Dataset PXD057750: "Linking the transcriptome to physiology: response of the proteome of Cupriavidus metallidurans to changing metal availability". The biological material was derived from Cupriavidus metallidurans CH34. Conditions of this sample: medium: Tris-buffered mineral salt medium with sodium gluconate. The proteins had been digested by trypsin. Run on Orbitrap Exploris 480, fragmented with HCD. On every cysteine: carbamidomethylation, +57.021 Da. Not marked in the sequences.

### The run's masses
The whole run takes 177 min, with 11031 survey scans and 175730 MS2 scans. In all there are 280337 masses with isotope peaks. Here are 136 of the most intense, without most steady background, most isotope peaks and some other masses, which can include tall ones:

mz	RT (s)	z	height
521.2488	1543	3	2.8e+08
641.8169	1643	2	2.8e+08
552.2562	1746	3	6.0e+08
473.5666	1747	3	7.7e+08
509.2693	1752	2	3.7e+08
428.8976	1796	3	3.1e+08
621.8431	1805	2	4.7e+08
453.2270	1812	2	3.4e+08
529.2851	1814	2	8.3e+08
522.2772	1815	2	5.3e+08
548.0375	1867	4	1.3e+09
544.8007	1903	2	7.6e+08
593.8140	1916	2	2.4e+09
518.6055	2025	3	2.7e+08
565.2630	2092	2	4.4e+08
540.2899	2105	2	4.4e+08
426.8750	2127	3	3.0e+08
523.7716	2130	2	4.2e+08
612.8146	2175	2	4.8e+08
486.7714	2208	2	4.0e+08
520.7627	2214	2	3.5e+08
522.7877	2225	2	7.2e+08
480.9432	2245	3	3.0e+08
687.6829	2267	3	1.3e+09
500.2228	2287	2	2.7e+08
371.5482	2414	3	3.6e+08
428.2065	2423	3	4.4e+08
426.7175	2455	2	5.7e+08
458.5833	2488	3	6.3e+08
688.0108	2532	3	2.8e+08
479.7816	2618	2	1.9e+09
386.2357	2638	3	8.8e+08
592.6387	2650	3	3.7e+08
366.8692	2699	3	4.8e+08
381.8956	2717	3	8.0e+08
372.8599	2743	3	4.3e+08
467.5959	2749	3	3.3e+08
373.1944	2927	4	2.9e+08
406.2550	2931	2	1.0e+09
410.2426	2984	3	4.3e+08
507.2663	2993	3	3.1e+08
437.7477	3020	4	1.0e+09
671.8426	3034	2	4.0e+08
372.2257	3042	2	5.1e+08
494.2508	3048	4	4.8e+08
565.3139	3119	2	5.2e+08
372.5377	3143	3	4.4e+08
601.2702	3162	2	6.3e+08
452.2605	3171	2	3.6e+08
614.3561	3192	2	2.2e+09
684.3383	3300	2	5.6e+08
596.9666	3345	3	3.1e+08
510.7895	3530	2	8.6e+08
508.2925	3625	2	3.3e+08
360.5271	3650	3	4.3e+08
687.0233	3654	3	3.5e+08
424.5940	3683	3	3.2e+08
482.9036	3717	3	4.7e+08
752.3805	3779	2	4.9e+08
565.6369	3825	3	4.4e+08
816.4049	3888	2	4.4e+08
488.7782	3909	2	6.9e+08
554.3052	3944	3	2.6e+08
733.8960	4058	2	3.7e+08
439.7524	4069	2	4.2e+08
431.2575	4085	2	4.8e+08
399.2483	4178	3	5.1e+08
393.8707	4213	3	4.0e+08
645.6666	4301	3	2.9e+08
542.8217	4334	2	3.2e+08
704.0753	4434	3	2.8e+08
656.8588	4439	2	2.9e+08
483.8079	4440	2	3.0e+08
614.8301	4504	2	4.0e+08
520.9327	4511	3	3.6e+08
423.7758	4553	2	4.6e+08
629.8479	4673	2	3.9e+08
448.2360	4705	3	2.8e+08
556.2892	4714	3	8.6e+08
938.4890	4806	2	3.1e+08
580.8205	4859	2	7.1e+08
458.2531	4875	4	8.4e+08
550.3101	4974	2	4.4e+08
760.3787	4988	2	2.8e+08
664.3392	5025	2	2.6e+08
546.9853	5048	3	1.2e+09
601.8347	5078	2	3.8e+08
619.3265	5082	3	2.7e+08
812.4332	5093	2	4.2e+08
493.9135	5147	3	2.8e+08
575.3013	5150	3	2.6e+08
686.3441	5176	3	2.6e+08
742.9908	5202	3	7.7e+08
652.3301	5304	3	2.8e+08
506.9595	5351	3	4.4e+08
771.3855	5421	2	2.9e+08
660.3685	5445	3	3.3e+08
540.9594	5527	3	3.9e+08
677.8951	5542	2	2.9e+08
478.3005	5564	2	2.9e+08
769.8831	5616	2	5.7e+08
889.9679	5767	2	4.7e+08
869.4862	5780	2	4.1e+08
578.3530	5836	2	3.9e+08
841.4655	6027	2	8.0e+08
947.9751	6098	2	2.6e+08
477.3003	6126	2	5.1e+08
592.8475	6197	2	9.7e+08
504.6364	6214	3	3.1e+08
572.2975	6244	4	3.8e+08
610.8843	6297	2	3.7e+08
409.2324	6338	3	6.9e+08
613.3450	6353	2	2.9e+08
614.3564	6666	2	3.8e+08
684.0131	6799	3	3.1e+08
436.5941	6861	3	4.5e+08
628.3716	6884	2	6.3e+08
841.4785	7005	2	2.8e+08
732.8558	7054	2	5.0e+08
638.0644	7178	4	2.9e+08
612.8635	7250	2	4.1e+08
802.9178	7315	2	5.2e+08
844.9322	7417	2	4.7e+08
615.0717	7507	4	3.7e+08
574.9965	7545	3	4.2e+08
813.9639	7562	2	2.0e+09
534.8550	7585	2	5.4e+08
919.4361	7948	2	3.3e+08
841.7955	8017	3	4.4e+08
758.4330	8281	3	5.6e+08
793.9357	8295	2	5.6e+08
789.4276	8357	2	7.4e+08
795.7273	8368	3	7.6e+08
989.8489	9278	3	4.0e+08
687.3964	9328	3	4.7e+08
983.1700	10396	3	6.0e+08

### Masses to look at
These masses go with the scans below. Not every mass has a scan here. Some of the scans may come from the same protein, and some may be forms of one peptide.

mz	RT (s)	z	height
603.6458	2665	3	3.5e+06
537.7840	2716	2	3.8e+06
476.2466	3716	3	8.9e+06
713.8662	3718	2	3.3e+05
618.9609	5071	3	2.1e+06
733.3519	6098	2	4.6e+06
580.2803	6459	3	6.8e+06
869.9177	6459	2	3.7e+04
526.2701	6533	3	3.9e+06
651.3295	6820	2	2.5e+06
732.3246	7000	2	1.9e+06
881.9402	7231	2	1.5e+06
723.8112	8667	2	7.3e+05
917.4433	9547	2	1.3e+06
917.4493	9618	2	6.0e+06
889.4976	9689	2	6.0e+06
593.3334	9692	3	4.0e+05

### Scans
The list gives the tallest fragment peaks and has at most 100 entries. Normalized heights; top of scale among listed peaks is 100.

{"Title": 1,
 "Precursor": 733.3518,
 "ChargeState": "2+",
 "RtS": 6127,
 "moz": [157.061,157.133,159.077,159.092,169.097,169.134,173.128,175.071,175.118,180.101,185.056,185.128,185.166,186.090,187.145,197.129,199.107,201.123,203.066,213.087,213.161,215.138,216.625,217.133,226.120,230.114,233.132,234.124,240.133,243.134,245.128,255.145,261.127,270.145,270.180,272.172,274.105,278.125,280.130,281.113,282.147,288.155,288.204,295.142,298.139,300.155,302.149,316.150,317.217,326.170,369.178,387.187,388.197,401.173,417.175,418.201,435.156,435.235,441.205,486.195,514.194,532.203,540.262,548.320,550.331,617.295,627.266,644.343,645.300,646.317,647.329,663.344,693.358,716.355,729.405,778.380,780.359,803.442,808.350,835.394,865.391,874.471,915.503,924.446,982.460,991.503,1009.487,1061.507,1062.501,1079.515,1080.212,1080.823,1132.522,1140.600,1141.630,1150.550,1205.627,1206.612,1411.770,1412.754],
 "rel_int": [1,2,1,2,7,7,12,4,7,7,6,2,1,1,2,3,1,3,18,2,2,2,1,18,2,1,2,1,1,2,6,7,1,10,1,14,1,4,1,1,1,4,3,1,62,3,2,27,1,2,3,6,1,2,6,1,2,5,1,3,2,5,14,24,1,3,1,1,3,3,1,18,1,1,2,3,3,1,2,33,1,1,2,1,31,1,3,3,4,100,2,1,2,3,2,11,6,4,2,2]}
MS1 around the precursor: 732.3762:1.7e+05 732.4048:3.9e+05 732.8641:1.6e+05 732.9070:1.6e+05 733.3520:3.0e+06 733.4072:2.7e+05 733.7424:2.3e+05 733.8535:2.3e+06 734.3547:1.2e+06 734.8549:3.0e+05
Possible peptides:
- DSLAPFGDDLYPR, probability 0.99
Ions assigned: 157.133 (internal-LA-28), 169.097 (internal-AP), 173.128 (internal-SL-28), 175.071 (a(2)), 175.118 (y(1)), 185.056 (b(2)-18), 185.128 (internal-LA), 201.123 (internal-SL), 203.066 (b(2)), 217.133 (internal-PF-28), 245.128 (internal-PF), 255.145 (y(2)-17), 272.172 (y(2)), 288.155 (a(3)), 298.139 (b(3)-18), 302.149 (internal-PFG), 316.150 (b(3)), 369.178 (b(4)-18), 387.187 (b(4)), 417.175 (internal-PFGD), 418.201 (y(7)^2+), 435.235 (y(3)), 532.203 (internal-PFGDD), 540.262 (y(9)^2+), 548.320 (y(4)), 646.317 (y(5)-17), 663.344 (y(5)), 778.380 (y(6)), 835.394 (y(7)), 982.460 (y(8)), 1061.507 (y(9)-18), 1079.515 (y(9)), 1150.550 (y(10))

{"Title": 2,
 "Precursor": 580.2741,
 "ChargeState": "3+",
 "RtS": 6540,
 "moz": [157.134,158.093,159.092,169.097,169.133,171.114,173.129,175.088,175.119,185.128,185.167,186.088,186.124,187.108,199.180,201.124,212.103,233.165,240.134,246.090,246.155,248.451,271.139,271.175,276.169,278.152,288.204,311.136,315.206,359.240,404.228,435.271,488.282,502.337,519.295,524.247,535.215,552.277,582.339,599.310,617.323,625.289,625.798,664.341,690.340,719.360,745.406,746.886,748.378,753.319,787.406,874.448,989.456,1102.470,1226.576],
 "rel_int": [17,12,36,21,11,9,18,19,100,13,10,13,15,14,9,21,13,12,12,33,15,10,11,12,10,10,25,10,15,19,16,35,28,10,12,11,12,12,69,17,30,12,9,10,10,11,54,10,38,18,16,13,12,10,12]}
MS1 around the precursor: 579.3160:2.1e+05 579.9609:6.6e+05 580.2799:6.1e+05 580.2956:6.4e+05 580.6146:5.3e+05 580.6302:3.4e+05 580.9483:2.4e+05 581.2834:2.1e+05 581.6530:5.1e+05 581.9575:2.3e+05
Possible peptides:
- FKQWCDEYFFLR, probability 0.99
Ions assigned: 158.093 (y(1)-17), 159.092 (immonium W), 175.119 (y(1)), 271.175 (y(2)-17), 276.169 (b(2)), 288.204 (y(2)), 404.228 (b(3)), 435.271 (y(3)), 582.339 (y(4)), 745.406 (y(5)), 874.448 (y(6)), 989.456 (y(7))

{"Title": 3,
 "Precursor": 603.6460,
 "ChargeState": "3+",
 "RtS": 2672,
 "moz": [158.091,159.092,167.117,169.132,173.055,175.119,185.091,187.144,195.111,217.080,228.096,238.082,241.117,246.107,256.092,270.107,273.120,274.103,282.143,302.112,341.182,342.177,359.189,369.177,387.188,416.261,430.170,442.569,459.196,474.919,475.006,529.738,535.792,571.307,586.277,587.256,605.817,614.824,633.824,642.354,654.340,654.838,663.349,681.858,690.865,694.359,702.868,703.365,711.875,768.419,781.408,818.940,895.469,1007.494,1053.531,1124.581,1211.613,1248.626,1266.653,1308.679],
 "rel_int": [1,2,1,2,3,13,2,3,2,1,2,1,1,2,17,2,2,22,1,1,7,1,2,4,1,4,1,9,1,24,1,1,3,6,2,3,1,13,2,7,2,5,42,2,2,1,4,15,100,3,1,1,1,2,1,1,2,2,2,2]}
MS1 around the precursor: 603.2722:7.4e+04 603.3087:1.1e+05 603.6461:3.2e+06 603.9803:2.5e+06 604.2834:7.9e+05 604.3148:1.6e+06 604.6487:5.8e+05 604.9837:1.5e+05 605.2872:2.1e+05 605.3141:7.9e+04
Possible peptides:
- GDTLPPSASANRPELAGR, probability 0.99
Ions assigned: 158.091 (y(1)-17), 167.117 (internal-PP-28), 173.055 (b(2)), 175.119 (y(1)), 185.091 (internal-PS), 195.111 (internal-PP), 217.080 (internal-DT), 246.107 (a(3)), 256.092 (b(3)-18), 273.120 (internal-SAN), 274.103 (b(3)), 282.143 (internal-PPS), 359.189 (a(4)), 369.177 (b(4)-18), 387.188 (b(4)), 416.261 (y(4)), 535.792 (y(10)^2+), 571.307 (y(11)^2+), 605.817 (y(12)-18^2+), 614.824 (y(12)^2+), 642.354 (y(6)), 654.340 (y(13)-18^2+), 654.838 (y(13)-17^2+), 663.349 (y(13)^2+), 702.868 (y(14)-18^2+), 703.365 (y(14)-17^2+), 711.875 (y(14)^2+), 768.419 (y(15)^2+), 818.940 (y(16)^2+), 895.469 (y(8)-17), 1124.581 (y(11)-17), 1211.613 (y(12)-17)

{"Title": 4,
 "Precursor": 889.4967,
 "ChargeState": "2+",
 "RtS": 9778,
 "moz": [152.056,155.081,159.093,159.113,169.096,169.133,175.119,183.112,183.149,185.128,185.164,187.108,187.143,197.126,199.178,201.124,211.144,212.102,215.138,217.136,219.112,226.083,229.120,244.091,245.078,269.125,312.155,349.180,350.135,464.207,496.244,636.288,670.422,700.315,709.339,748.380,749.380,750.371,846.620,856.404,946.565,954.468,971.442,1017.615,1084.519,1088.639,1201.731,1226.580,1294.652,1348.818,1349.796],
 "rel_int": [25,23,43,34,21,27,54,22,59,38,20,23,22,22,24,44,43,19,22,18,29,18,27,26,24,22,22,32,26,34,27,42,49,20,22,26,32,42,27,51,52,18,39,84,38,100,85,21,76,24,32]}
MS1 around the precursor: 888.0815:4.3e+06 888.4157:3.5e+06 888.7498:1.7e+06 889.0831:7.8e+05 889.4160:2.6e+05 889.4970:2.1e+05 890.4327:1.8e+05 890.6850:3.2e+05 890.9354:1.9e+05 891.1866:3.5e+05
Possible peptides:
- SVGDAFLAAYLPILTAR, probability 0.99
Ions assigned: 159.113 (a(2)), 169.096 (b(2)-18), 175.119 (y(1)), 187.108 (b(2)), 244.091 (internal-GDA), 670.422 (y(6)), 946.565 (y(8)), 1017.615 (y(9)), 1088.639 (y(10)), 1201.731 (y(11)), 1348.818 (y(12))

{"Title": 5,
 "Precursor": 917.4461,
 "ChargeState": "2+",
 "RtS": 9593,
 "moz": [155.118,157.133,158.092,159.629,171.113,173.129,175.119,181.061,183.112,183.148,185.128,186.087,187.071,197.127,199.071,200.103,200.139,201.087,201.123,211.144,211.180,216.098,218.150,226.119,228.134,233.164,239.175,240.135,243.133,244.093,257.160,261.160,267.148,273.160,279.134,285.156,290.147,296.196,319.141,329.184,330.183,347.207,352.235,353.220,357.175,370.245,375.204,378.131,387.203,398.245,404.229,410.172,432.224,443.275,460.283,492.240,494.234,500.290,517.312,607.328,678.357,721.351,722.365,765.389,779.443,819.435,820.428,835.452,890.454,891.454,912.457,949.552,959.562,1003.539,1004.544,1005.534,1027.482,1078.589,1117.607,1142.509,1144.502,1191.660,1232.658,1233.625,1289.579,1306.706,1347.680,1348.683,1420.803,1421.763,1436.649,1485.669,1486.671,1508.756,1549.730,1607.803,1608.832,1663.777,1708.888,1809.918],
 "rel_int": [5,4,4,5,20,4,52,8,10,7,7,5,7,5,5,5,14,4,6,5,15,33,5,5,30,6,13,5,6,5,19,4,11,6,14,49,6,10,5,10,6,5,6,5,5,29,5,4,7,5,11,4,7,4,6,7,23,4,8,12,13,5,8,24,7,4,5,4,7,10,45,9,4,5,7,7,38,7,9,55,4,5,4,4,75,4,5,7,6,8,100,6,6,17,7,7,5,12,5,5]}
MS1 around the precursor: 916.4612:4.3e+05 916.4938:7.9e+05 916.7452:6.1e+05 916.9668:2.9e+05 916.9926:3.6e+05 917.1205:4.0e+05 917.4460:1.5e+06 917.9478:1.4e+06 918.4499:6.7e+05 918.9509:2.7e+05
Possible peptides:
- GIGGIFFDDFSALGFDR, probability 0.99
Ions assigned: 157.133 (internal-AL-28), 158.092 (y(1)-17), 171.113 (b(2)), 175.119 (y(1)), 185.128 (internal-AL), 200.139 (a(3)), 228.134 (b(3)), 233.164 (internal-IF-28), 257.160 (a(4)), 261.160 (internal-IF), 267.148 (b(4)-18), 285.156 (b(4)), 290.147 (y(2)), 329.184 (internal-SALG), 375.204 (internal-GGIF), 378.131 (internal-FDD), 410.172 (internal-FFD), 494.234 (y(4)), 678.357 (y(6)), 765.389 (y(7)), 912.457 (y(8)), 1027.482 (y(9)), 1142.509 (y(10)), 1289.579 (y(11)), 1436.649 (y(12)), 1549.730 (y(13)), 1663.777 (y(15))

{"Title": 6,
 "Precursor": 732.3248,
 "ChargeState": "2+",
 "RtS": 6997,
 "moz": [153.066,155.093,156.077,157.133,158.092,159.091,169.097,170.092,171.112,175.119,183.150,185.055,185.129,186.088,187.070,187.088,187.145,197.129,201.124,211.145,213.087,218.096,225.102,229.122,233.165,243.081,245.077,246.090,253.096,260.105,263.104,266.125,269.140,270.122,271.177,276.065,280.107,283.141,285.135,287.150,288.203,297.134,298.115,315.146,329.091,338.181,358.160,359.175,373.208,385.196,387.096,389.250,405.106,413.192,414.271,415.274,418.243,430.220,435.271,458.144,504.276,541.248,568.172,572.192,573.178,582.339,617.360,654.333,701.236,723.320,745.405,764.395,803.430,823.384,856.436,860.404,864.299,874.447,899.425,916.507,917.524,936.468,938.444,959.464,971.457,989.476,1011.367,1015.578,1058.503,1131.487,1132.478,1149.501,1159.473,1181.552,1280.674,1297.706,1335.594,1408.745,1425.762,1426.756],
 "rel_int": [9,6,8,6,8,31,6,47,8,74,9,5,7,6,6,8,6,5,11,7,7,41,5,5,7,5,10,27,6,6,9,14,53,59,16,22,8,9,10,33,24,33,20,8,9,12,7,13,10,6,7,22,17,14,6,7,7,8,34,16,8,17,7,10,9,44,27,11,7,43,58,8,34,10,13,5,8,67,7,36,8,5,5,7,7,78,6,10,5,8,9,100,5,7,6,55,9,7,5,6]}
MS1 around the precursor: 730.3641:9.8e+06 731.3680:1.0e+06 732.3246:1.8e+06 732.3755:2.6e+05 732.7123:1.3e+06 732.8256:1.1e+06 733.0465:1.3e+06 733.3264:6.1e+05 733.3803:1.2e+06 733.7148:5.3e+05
Compared with scan 2, the neutral mass is about 275.17 Da lighter. The peaks in common include scan 2's y(1), y(2), y(3), y(4), y(5), y(6) and y(7).
Possible peptides:
- QWCDEYFFLR, probability 0.99
Ions assigned: 158.092 (y(1)-17), 159.091 (immonium W), 175.119 (y(1)), 245.077 (internal-DE), 271.177 (y(2)-17), 276.065 (internal-CD), 287.150 (a(2)), 288.203 (y(2)), 297.134 (b(2)-18), 298.115 (b(2)-17), 315.146 (b(2)), 373.208 (y(5)^2+), 387.096 (internal-CDE-18), 405.106 (internal-CDE), 418.243 (y(3)-17), 435.271 (y(3)), 458.144 (b(3)-17), 568.172 (internal-CDEY), 572.192 (b(4)-18), 573.178 (b(4)-17), 582.339 (y(4)), 701.236 (b(5)-18), 723.320 (p-18^2+), 745.405 (y(5)), 856.436 (y(6)-18), 864.299 (b(6)-18), 874.447 (y(6)), 971.457 (y(7)-18), 989.476 (y(7)), 1011.367 (b(7)-18), 1131.487 (y(8)-18), 1132.478 (y(8)-17), 1149.501 (y(8)), 1335.594 (y(9))
Another precursor seems to contribute: NMIGAFHQPNAVIADIDTLR/3 at m/z 732.71, with 246.090 (b(2)), 359.175 (b(3)), 389.250 (y(3)), 504.276 (y(4)), 617.360 (y(5)), 803.430 (y(7)), 899.425 (b(8)), 916.507 (y(8)), 1015.578 (y(9)), 1181.552 (b(11)), 1297.706 (y(12))

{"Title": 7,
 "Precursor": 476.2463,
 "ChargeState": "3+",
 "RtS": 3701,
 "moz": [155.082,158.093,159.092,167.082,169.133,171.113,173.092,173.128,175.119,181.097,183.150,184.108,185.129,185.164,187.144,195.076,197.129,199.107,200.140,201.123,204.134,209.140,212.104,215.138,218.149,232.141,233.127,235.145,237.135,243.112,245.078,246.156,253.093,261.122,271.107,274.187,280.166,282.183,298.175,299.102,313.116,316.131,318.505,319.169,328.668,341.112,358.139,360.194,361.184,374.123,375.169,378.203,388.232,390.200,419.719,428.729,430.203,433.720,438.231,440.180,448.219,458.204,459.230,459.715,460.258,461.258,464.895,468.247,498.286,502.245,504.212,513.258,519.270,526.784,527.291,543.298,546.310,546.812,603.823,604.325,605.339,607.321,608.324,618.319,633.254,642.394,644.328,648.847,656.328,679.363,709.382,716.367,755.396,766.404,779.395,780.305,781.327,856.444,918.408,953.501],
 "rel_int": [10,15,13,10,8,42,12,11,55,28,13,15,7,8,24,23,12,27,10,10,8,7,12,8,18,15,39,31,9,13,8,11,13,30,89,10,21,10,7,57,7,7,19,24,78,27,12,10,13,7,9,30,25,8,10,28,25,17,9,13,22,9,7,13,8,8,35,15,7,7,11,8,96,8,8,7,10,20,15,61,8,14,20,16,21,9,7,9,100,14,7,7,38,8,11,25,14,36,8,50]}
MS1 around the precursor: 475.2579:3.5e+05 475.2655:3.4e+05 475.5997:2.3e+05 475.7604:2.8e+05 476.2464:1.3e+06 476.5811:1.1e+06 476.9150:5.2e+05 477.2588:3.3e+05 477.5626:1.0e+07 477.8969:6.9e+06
Possible peptides:
- NPYVPTVHMNVR, probability 0.99
Ions assigned: 158.093 (y(1)-17), 175.119 (y(1)), 184.108 (a(2)), 195.076 (b(2)-17), 212.104 (b(2)), 274.187 (y(2)), 280.166 (internal-VPT-18), 298.175 (internal-VPT), 328.668 (y(5)^2+), 358.139 (b(3)-17), 360.194 (internal-PYV), 375.169 (b(3)), 378.203 (y(6)^2+), 388.232 (y(3)), 419.719 (y(7)-18^2+), 428.729 (y(7)^2+), 438.231 (y(11)^3+), 468.247 (y(8)-18^2+), 502.245 (y(4)-17), 519.270 (y(4)), 526.784 (y(9)^2+), 527.291 (y(9)^2+ 13C), 608.324 (y(10)^2+), 656.328 (y(5)), 755.396 (y(6)), 856.444 (y(7)), 953.501 (y(8))

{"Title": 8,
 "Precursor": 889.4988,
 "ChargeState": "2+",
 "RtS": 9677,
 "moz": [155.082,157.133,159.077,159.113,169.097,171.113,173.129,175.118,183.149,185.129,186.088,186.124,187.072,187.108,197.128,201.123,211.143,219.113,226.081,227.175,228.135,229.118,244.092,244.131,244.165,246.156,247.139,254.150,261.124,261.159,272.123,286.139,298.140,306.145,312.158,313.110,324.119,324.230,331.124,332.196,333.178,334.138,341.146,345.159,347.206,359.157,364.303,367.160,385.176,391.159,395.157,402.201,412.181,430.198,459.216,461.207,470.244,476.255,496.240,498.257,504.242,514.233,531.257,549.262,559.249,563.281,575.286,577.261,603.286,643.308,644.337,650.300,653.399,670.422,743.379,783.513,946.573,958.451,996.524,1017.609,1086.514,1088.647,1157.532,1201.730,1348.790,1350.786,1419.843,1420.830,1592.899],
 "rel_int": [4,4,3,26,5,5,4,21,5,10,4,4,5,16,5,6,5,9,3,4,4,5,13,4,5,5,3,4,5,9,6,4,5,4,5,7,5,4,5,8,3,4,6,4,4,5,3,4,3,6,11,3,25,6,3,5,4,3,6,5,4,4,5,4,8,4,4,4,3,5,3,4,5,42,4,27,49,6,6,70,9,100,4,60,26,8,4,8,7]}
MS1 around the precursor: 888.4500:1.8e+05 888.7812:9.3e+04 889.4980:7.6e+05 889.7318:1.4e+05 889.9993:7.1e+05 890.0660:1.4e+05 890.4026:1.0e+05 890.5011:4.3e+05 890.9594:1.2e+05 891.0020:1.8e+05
The same precursor as scan 4, but 2 min earlier. The peaks in common include scan 4's b(2), y(1), y(6), y(8), y(9), y(10), y(11) and y(12).
Possible peptides:
- SVGDAFLAAYLPILTAR, probability 0.99
Ions assigned: 157.133 (internal-LA-28), 159.077 (internal-DA-28), 159.113 (a(2)), 169.097 (b(2)-18), 175.118 (y(1)), 183.149 (internal-LP-28), 185.129 (internal-LA), 187.072 (internal-DA), 187.108 (b(2)), 211.143 (internal-LP), 219.113 (internal-AF), 227.175 (internal-IL), 244.092 (internal-GDA), 244.131 (b(3)), 246.156 (y(2)), 261.159 (internal-FL), 272.123 (internal-VGD), 306.145 (internal-AAY), 324.230 (internal-LPI), 332.196 (internal-AFL), 334.138 (internal-DAF), 341.146 (b(4)-18), 347.206 (y(3)), 359.157 (b(4)), 391.159 (internal-GDAF), 402.201 (a(5)), 412.181 (b(5)-18), 430.198 (b(5)), 559.249 (b(6)-18), 577.261 (b(6)), 653.399 (y(6)-17), 670.422 (y(6)), 743.379 (b(8)-18), 783.513 (y(7)), 946.573 (y(8)), 1017.609 (y(9)), 1088.647 (y(10)), 1201.730 (y(11)), 1348.790 (y(12)), 1419.843 (y(13))

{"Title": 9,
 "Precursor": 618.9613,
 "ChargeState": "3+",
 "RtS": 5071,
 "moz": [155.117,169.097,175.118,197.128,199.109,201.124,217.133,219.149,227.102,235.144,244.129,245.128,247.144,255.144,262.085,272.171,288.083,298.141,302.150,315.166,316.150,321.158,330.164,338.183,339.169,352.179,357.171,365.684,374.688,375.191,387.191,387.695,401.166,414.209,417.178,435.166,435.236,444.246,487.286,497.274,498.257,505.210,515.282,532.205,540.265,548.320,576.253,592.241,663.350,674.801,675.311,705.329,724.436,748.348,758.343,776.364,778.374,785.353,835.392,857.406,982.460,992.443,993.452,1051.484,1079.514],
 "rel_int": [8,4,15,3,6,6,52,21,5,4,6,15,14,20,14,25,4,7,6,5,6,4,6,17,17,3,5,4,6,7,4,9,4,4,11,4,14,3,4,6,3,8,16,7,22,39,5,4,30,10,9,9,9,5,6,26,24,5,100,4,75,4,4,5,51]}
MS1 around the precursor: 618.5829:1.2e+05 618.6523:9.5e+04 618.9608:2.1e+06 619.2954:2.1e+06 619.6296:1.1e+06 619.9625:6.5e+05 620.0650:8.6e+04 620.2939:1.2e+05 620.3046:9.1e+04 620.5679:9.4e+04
Against scan 1, the neutral mass is about 389.17 Da heavier. The peaks in common include that scan's y(3), y(4), y(5), y(6), y(7), y(8), y(9) and y(9)^2+. Moved by the same mass: that scan's b(2) to 592.241 (b(5) here), b(3) to 705.329 (b(6) here), b(4) to 776.364 (b(7) here).
Possible peptides:
- TCKDSLAPFGDDLYPR, probability 0.99
Ions assigned: 169.097 (internal-AP), 175.118 (y(1)), 201.124 (internal-SL), 217.133 (internal-PF-28), 244.129 (internal-KD), 245.128 (internal-PF), 255.144 (y(2)-17), 262.085 (b(2)), 272.171 (y(2)), 288.083 (internal-GDD), 298.141 (internal-DSL-18), 302.150 (internal-PFG), 316.150 (internal-DSL), 387.191 (internal-DSLA), 401.166 (internal-GDDL), 417.178 (internal-PFGD), 435.236 (y(3)), 444.246 (internal-KDSL), 505.210 (b(4)), 532.205 (internal-PFGDD), 540.265 (y(9)^2+), 548.320 (y(4)), 592.241 (b(5)), 663.350 (y(5)), 705.329 (b(6)), 758.343 (b(7)-18), 776.364 (b(7)), 778.374 (y(6)), 835.392 (y(7)), 982.460 (y(8)), 1079.514 (y(9))

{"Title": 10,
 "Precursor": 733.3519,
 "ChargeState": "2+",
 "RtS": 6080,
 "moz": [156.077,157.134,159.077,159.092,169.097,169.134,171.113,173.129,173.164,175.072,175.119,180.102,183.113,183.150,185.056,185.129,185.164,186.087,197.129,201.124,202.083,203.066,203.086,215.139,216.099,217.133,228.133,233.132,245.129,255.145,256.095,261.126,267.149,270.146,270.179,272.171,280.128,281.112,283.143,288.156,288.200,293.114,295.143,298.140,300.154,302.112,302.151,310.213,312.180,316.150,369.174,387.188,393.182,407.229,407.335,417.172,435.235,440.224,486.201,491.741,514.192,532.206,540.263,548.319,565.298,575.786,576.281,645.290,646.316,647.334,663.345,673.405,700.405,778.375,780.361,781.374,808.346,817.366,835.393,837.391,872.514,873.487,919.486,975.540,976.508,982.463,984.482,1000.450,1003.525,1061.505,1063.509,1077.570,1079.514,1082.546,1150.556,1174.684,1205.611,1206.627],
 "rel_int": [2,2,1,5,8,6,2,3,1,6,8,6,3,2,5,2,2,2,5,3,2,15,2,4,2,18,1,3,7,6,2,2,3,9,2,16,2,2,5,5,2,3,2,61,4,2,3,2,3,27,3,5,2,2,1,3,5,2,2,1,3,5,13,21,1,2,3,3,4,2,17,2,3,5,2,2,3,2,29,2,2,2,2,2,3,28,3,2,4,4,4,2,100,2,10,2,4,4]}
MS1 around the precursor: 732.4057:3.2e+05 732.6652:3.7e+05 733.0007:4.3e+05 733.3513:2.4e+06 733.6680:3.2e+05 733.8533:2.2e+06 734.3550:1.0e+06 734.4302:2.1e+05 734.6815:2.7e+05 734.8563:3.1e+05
The same precursor as scan 1. The peaks in common include that scan's y(4), y(5), y(6), y(7), y(8), y(9), y(9)^2+ and y(10).
Possible peptides:
- DSLAPFGDDLYPR, probability 0.99
Ions assigned: 157.134 (internal-LA-28), 169.097 (internal-AP), 173.129 (internal-SL-28), 175.072 (a(2)), 175.119 (y(1)), 183.113 (internal-SL-18), 185.056 (b(2)-18), 185.129 (internal-LA), 201.124 (internal-SL), 203.066 (b(2)), 217.133 (internal-PF-28), 245.129 (internal-PF), 255.145 (y(2)-17), 272.171 (y(2)), 288.156 (a(3)), 298.140 (b(3)-18), 302.151 (internal-PFG), 316.150 (b(3)), 369.174 (b(4)-18), 387.188 (b(4)), 435.235 (y(3)), 532.206 (internal-PFGDD), 540.263 (y(9)^2+), 548.319 (y(4)), 575.786 (y(10)^2+), 645.290 (internal-PFGDDL), 646.316 (y(5)-17), 663.345 (y(5)), 778.375 (y(6)), 835.393 (y(7)), 982.463 (y(8)), 1061.505 (y(9)-18), 1079.514 (y(9)), 1150.556 (y(10))

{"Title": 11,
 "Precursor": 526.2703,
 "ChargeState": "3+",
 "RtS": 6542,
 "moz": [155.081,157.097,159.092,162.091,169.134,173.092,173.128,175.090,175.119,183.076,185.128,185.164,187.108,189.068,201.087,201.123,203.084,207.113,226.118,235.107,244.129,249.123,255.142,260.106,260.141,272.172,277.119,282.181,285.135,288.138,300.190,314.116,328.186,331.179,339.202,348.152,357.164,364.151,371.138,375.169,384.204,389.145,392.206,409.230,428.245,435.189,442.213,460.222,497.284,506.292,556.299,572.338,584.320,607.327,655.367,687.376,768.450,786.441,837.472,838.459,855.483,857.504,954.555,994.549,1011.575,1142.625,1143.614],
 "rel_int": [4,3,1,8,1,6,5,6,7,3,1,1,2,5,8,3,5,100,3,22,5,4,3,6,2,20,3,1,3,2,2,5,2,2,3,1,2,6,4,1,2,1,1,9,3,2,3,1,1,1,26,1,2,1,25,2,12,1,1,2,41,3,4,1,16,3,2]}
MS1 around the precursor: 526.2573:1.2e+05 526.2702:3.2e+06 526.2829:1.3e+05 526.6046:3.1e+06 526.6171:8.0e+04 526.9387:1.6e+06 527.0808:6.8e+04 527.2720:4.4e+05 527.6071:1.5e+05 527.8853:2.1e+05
Possible peptides:
- SFEAMGVSLVFHPR, probability 0.99
Ions assigned: 157.097 (internal-GV), 173.092 (internal-EA-28), 173.128 (internal-SL-28), 175.090 (internal-AM-28), 175.119 (y(1)), 183.076 (internal-EA-18), 187.108 (internal-VS), 189.068 (internal-MG), 201.087 (internal-EA), 201.123 (internal-SL), 203.084 (internal-AM), 207.113 (a(2)), 226.118 (internal-GVS-18), 235.107 (b(2)), 244.129 (internal-GVS), 249.123 (internal-FE-28), 255.142 (y(2)-17), 260.106 (internal-AMG), 272.172 (y(2)), 277.119 (internal-FE), 282.181 (internal-VSL-18), 285.135 (internal-FH), 288.138 (internal-MGV), 300.190 (internal-VSL), 328.186 (y(5)^2+), 348.152 (internal-FEA), 364.151 (b(3)), 375.169 (internal-MGVS), 384.204 (internal-VFH), 392.206 (y(3)-17), 409.230 (y(3)), 428.245 (y(7)^2+), 435.189 (b(4)), 497.284 (y(9)-18^2+), 506.292 (y(9)^2+), 556.299 (y(4)), 607.327 (y(11)^2+), 655.367 (y(5)), 768.450 (y(6)), 837.472 (y(7)-18), 838.459 (y(7)-17), 855.483 (y(7)), 954.555 (y(8)), 994.549 (y(9)-17), 1011.575 (y(9)), 1142.625 (y(10))

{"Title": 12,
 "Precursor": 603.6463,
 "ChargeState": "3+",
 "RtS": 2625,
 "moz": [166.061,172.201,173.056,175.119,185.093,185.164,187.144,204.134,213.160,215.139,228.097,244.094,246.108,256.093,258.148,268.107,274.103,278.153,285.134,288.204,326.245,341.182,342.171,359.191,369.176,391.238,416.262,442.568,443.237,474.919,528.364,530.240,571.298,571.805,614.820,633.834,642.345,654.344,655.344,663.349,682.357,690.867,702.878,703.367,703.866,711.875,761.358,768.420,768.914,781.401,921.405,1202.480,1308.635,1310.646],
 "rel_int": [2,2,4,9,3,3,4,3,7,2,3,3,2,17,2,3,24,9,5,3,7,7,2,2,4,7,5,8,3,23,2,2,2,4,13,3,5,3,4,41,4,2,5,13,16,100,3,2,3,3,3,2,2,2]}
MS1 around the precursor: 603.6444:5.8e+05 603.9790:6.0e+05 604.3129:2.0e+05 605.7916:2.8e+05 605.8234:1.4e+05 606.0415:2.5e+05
Same precursor as scan 3. Shared peaks include scan 3's b(3), y(1), y(4), y(11)^2+, y(12)^2+, y(13)^2+, y(14)^2+ and y(15)^2+.
Possible peptides:
- GDTLPPSASANRPELAGR, probability 0.99
Ions assigned: 173.056 (b(2)), 175.119 (y(1)), 185.093 (internal-PS), 187.144 (internal-TL-28), 215.139 (internal-TL), 246.108 (a(3)), 256.093 (b(3)-18), 274.103 (b(3)), 369.176 (b(4)-18), 416.262 (y(4)), 571.298 (y(11)^2+), 614.820 (y(12)^2+), 654.344 (y(13)-18^2+), 663.349 (y(13)^2+), 702.878 (y(14)-18^2+), 703.367 (y(14)-17^2+), 703.866 (y(14)-17^2+ 13C), 711.875 (y(14)^2+), 768.420 (y(15)^2+)

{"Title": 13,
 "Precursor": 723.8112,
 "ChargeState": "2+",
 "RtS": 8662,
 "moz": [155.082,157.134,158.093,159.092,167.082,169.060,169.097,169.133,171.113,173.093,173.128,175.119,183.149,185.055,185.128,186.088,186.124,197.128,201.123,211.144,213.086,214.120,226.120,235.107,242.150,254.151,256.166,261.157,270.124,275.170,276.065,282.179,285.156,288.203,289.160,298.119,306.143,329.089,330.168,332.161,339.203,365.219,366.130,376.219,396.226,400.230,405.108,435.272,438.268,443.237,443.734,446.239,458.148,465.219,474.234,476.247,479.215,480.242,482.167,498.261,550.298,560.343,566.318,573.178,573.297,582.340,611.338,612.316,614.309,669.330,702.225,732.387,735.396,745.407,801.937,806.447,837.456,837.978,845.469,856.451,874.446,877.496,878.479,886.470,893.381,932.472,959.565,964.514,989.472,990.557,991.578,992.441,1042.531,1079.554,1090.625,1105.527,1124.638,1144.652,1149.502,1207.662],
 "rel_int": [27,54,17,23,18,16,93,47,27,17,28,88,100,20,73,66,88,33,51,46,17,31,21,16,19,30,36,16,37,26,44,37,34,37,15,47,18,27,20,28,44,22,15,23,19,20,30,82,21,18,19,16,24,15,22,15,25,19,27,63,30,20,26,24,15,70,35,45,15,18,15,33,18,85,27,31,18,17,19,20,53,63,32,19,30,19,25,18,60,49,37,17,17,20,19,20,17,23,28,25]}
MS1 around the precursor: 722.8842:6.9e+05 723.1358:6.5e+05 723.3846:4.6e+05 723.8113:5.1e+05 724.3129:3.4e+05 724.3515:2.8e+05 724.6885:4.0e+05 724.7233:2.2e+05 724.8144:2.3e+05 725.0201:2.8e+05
Against scan 6, this peptide measures about 17.03 Da lighter. Shared peaks include that scan's y(1), y(2), y(3), y(4), y(5), y(6), y(7) and y(8). Moved by the same mass: scan 6's b(2) to 298.119.
Possible peptides:
- (pyro)-QWCDEYFFLR, probability 0.99
Ions assigned: 158.093 (y(1)-17), 159.092 (immonium W), 175.119 (y(1)), 270.124 (a(2)), 288.203 (y(2)), 298.119 (b(2)), 405.108 (internal-CDE), 435.272 (y(3)), 458.148 (b(3)), 573.178 (b(4)), 582.340 (y(4)), 702.225 (b(5)), 745.407 (y(5)), 874.446 (y(6)), 989.472 (y(7)), 1149.502 (y(8))

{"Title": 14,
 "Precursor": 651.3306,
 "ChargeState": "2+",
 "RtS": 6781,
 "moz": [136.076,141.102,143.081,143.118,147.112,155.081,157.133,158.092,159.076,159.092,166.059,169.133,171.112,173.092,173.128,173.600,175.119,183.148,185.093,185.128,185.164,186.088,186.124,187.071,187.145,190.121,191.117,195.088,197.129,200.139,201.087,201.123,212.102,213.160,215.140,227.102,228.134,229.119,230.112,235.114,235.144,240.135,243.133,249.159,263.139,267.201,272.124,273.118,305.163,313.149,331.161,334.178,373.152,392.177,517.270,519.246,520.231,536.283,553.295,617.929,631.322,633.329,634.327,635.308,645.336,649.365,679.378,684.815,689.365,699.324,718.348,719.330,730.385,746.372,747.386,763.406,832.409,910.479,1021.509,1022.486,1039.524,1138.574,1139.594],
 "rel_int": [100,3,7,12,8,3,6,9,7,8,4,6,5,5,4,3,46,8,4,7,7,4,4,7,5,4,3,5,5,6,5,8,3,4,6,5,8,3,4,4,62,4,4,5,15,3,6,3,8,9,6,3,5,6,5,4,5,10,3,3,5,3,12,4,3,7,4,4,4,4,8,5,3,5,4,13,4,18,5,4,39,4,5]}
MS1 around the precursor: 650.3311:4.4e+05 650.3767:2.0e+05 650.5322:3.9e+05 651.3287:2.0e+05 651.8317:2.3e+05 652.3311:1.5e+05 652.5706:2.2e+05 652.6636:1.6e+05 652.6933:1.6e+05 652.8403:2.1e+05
Possible peptides:
- YVEFNLVFDR, probability 0.99
Ions assigned: 136.076 (immonium Y), 158.092 (y(1)-17), 175.119 (y(1)), 185.164 (internal-LV-28), 200.139 (internal-NL-28), 201.123 (internal-VE-28), 213.160 (internal-LV), 228.134 (internal-NL), 229.119 (internal-VE), 235.144 (a(2)), 263.139 (b(2)), 273.118 (y(2)-17), 392.177 (b(3)), 536.283 (y(4)), 649.365 (y(5)), 746.372 (y(6)-17), 763.406 (y(6)), 910.479 (y(7)), 1021.509 (y(8)-18), 1022.486 (y(8)-17), 1039.524 (y(8)), 1138.574 (y(9))

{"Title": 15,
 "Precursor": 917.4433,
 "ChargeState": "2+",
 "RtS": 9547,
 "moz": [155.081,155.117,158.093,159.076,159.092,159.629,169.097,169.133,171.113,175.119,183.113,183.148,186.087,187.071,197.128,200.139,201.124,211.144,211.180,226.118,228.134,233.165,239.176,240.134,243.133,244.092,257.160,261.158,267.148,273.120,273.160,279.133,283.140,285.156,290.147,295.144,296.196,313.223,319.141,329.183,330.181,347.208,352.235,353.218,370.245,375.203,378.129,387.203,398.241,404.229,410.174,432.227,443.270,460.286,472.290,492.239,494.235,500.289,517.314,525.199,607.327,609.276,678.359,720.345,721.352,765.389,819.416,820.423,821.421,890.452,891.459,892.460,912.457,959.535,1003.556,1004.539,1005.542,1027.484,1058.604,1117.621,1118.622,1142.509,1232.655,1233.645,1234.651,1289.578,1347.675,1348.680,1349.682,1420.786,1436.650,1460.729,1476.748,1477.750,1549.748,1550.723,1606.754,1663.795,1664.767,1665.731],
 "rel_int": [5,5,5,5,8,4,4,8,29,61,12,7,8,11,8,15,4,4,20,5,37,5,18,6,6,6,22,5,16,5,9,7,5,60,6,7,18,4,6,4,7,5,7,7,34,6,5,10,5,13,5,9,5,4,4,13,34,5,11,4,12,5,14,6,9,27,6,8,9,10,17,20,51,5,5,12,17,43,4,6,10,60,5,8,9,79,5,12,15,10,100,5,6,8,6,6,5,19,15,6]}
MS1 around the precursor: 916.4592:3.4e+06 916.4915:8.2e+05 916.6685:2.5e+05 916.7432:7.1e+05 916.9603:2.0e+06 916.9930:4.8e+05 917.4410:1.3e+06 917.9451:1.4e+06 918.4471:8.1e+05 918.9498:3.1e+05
Same precursor as scan 5. Recurring here: that scan's y(4), y(6), y(7), y(8), y(9), y(10), y(11) and y(12).
Possible peptides:
- GIGGIFFDDFSALGFDR, probability 0.99
Ions assigned: 158.093 (y(1)-17), 159.076 (internal-SA), 171.113 (b(2)), 175.119 (y(1)), 200.139 (a(3)), 228.134 (b(3)), 233.165 (internal-IF-28), 257.160 (a(4)), 261.158 (internal-IF), 267.148 (b(4)-18), 273.120 (y(2)-17), 285.156 (b(4)), 290.147 (y(2)), 295.144 (internal-FF), 329.183 (internal-SALG), 370.245 (a(5)), 375.203 (internal-GGIF), 378.129 (internal-FDD), 398.241 (b(5)), 410.174 (internal-FFD), 494.235 (y(4)), 525.199 (internal-FFDD), 678.359 (y(6)), 765.389 (y(7)), 912.457 (y(8)), 1027.484 (y(9)), 1142.509 (y(10)), 1289.578 (y(11)), 1436.650 (y(12)), 1606.754 (y(14))

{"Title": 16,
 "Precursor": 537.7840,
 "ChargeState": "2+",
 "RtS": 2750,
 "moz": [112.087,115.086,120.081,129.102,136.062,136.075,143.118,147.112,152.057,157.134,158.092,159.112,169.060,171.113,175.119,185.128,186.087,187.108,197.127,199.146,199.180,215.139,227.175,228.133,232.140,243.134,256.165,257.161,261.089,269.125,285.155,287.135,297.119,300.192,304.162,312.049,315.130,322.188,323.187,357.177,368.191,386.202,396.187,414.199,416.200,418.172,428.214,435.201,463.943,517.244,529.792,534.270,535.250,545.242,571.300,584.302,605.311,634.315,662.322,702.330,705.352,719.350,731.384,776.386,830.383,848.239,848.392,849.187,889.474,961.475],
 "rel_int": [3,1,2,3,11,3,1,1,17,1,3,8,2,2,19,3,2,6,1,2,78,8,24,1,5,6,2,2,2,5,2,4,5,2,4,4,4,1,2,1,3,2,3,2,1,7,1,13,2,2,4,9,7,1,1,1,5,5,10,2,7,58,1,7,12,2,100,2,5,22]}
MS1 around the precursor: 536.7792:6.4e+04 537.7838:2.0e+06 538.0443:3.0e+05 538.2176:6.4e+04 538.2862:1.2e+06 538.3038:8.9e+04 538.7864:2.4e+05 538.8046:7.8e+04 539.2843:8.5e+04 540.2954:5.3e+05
Possible peptides:
- ILEGGAVMER, probability 0.99
Ions assigned: 112.087 (immonium R-17), 143.118 (internal-AV-28), 158.092 (y(1)-17), 171.113 (internal-AV), 175.119 (y(1)), 186.087 (internal-GGA), 199.180 (a(2)), 215.139 (internal-LE-28), 227.175 (b(2)), 228.133 (internal-GAV), 243.134 (internal-LE), 261.089 (internal-ME), 285.155 (internal-GGAV), 287.135 (y(2)-17), 304.162 (y(2)), 315.130 (internal-EGGA), 357.177 (internal-LEGG), 418.172 (y(3)-17), 435.201 (y(3)), 517.244 (y(4)-17), 534.270 (y(4)), 605.311 (y(5)), 662.322 (y(6)), 702.330 (y(7)-17), 719.350 (y(7)), 830.383 (y(8)-18), 848.392 (y(8)), 961.475 (y(9))

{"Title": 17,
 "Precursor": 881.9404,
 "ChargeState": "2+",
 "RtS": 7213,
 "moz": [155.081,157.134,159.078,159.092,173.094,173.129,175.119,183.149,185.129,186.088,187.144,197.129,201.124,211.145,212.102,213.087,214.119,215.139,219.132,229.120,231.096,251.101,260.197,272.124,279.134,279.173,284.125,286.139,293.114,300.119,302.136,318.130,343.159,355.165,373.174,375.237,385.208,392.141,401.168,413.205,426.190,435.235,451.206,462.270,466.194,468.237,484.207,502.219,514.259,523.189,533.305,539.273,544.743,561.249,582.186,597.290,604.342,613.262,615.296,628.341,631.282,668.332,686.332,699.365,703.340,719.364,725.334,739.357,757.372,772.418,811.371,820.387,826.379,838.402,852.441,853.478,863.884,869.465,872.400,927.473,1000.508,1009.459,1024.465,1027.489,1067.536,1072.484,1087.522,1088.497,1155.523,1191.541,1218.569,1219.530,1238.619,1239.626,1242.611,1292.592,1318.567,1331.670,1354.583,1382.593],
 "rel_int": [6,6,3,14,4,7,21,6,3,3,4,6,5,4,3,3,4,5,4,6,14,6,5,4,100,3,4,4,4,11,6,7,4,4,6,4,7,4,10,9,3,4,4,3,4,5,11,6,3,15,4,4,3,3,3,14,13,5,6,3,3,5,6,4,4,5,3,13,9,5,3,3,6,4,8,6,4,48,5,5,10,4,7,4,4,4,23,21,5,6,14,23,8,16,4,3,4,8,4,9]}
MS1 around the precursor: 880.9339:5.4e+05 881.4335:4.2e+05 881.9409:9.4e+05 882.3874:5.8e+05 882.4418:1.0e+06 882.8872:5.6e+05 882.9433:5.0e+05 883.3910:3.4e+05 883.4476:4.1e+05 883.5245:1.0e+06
Possible peptides:
- TESILMSMPPQVSWR at M+1, probability 0.99
Ions assigned: 159.092 (immonium W), 175.119 (y(1)), 213.087 (b(2)-18), 231.096 (b(2)), 300.119 (b(3)-18), 318.130 (b(3)), 413.205 (b(4)-18), 435.235 (y(7)^2+), 757.372 (y(13)-18^2+), 772.418 (y(6)), 852.441 (y(7)-17), 869.465 (y(7)), 1000.508 (y(8)), 1087.522 (b(10)), 1218.569 (y(10)), 1331.670 (y(11))

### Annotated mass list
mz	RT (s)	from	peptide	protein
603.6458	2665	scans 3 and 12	GDTLPPSASANRPELAGR	hemF
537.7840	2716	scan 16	ILEGGAVMER	hemF
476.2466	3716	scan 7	NPYVPTVHMNVR	hemF
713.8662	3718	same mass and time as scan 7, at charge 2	NPYVPTVHMNVR	hemF
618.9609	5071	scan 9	TCKDSLAPFGDDLYPR	hemF
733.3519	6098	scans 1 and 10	DSLAPFGDDLYPR	hemF
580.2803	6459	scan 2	FKQWCDEYFFLR	hemF
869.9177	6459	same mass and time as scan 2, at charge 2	FKQWCDEYFFLR	hemF
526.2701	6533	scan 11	SFEAMGVSLVFHPR	hemF
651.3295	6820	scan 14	YVEFNLVFDR	hemF
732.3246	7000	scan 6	QWCDEYFFLR	hemF
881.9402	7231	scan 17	TESILMSMPPQVSWR at M+1	hemF
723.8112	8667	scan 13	(pyro)-QWCDEYFFLR	hemF
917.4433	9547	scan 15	GIGGIFFDDFSALGFDR	hemF
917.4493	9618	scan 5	GIGGIFFDDFSALGFDR	hemF
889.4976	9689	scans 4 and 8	SVGDAFLAAYLPILTAR	hemF
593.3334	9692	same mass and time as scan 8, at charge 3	SVGDAFLAAYLPILTAR	hemF

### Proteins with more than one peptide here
- Scans 1, 2, 3, 4, 5, 6, 7, 8, 9, 10, 11, 12, 13, 14, 15, 16 and 17: 12 peptides of Oxygen-dependent coproporphyrinogen-III oxidase (hemF, Q1LQA7). These scans cover residues 51-60, 70-113, 150-177, 184-200, 207-223, 243-252 and 264-278 of its 303 residues.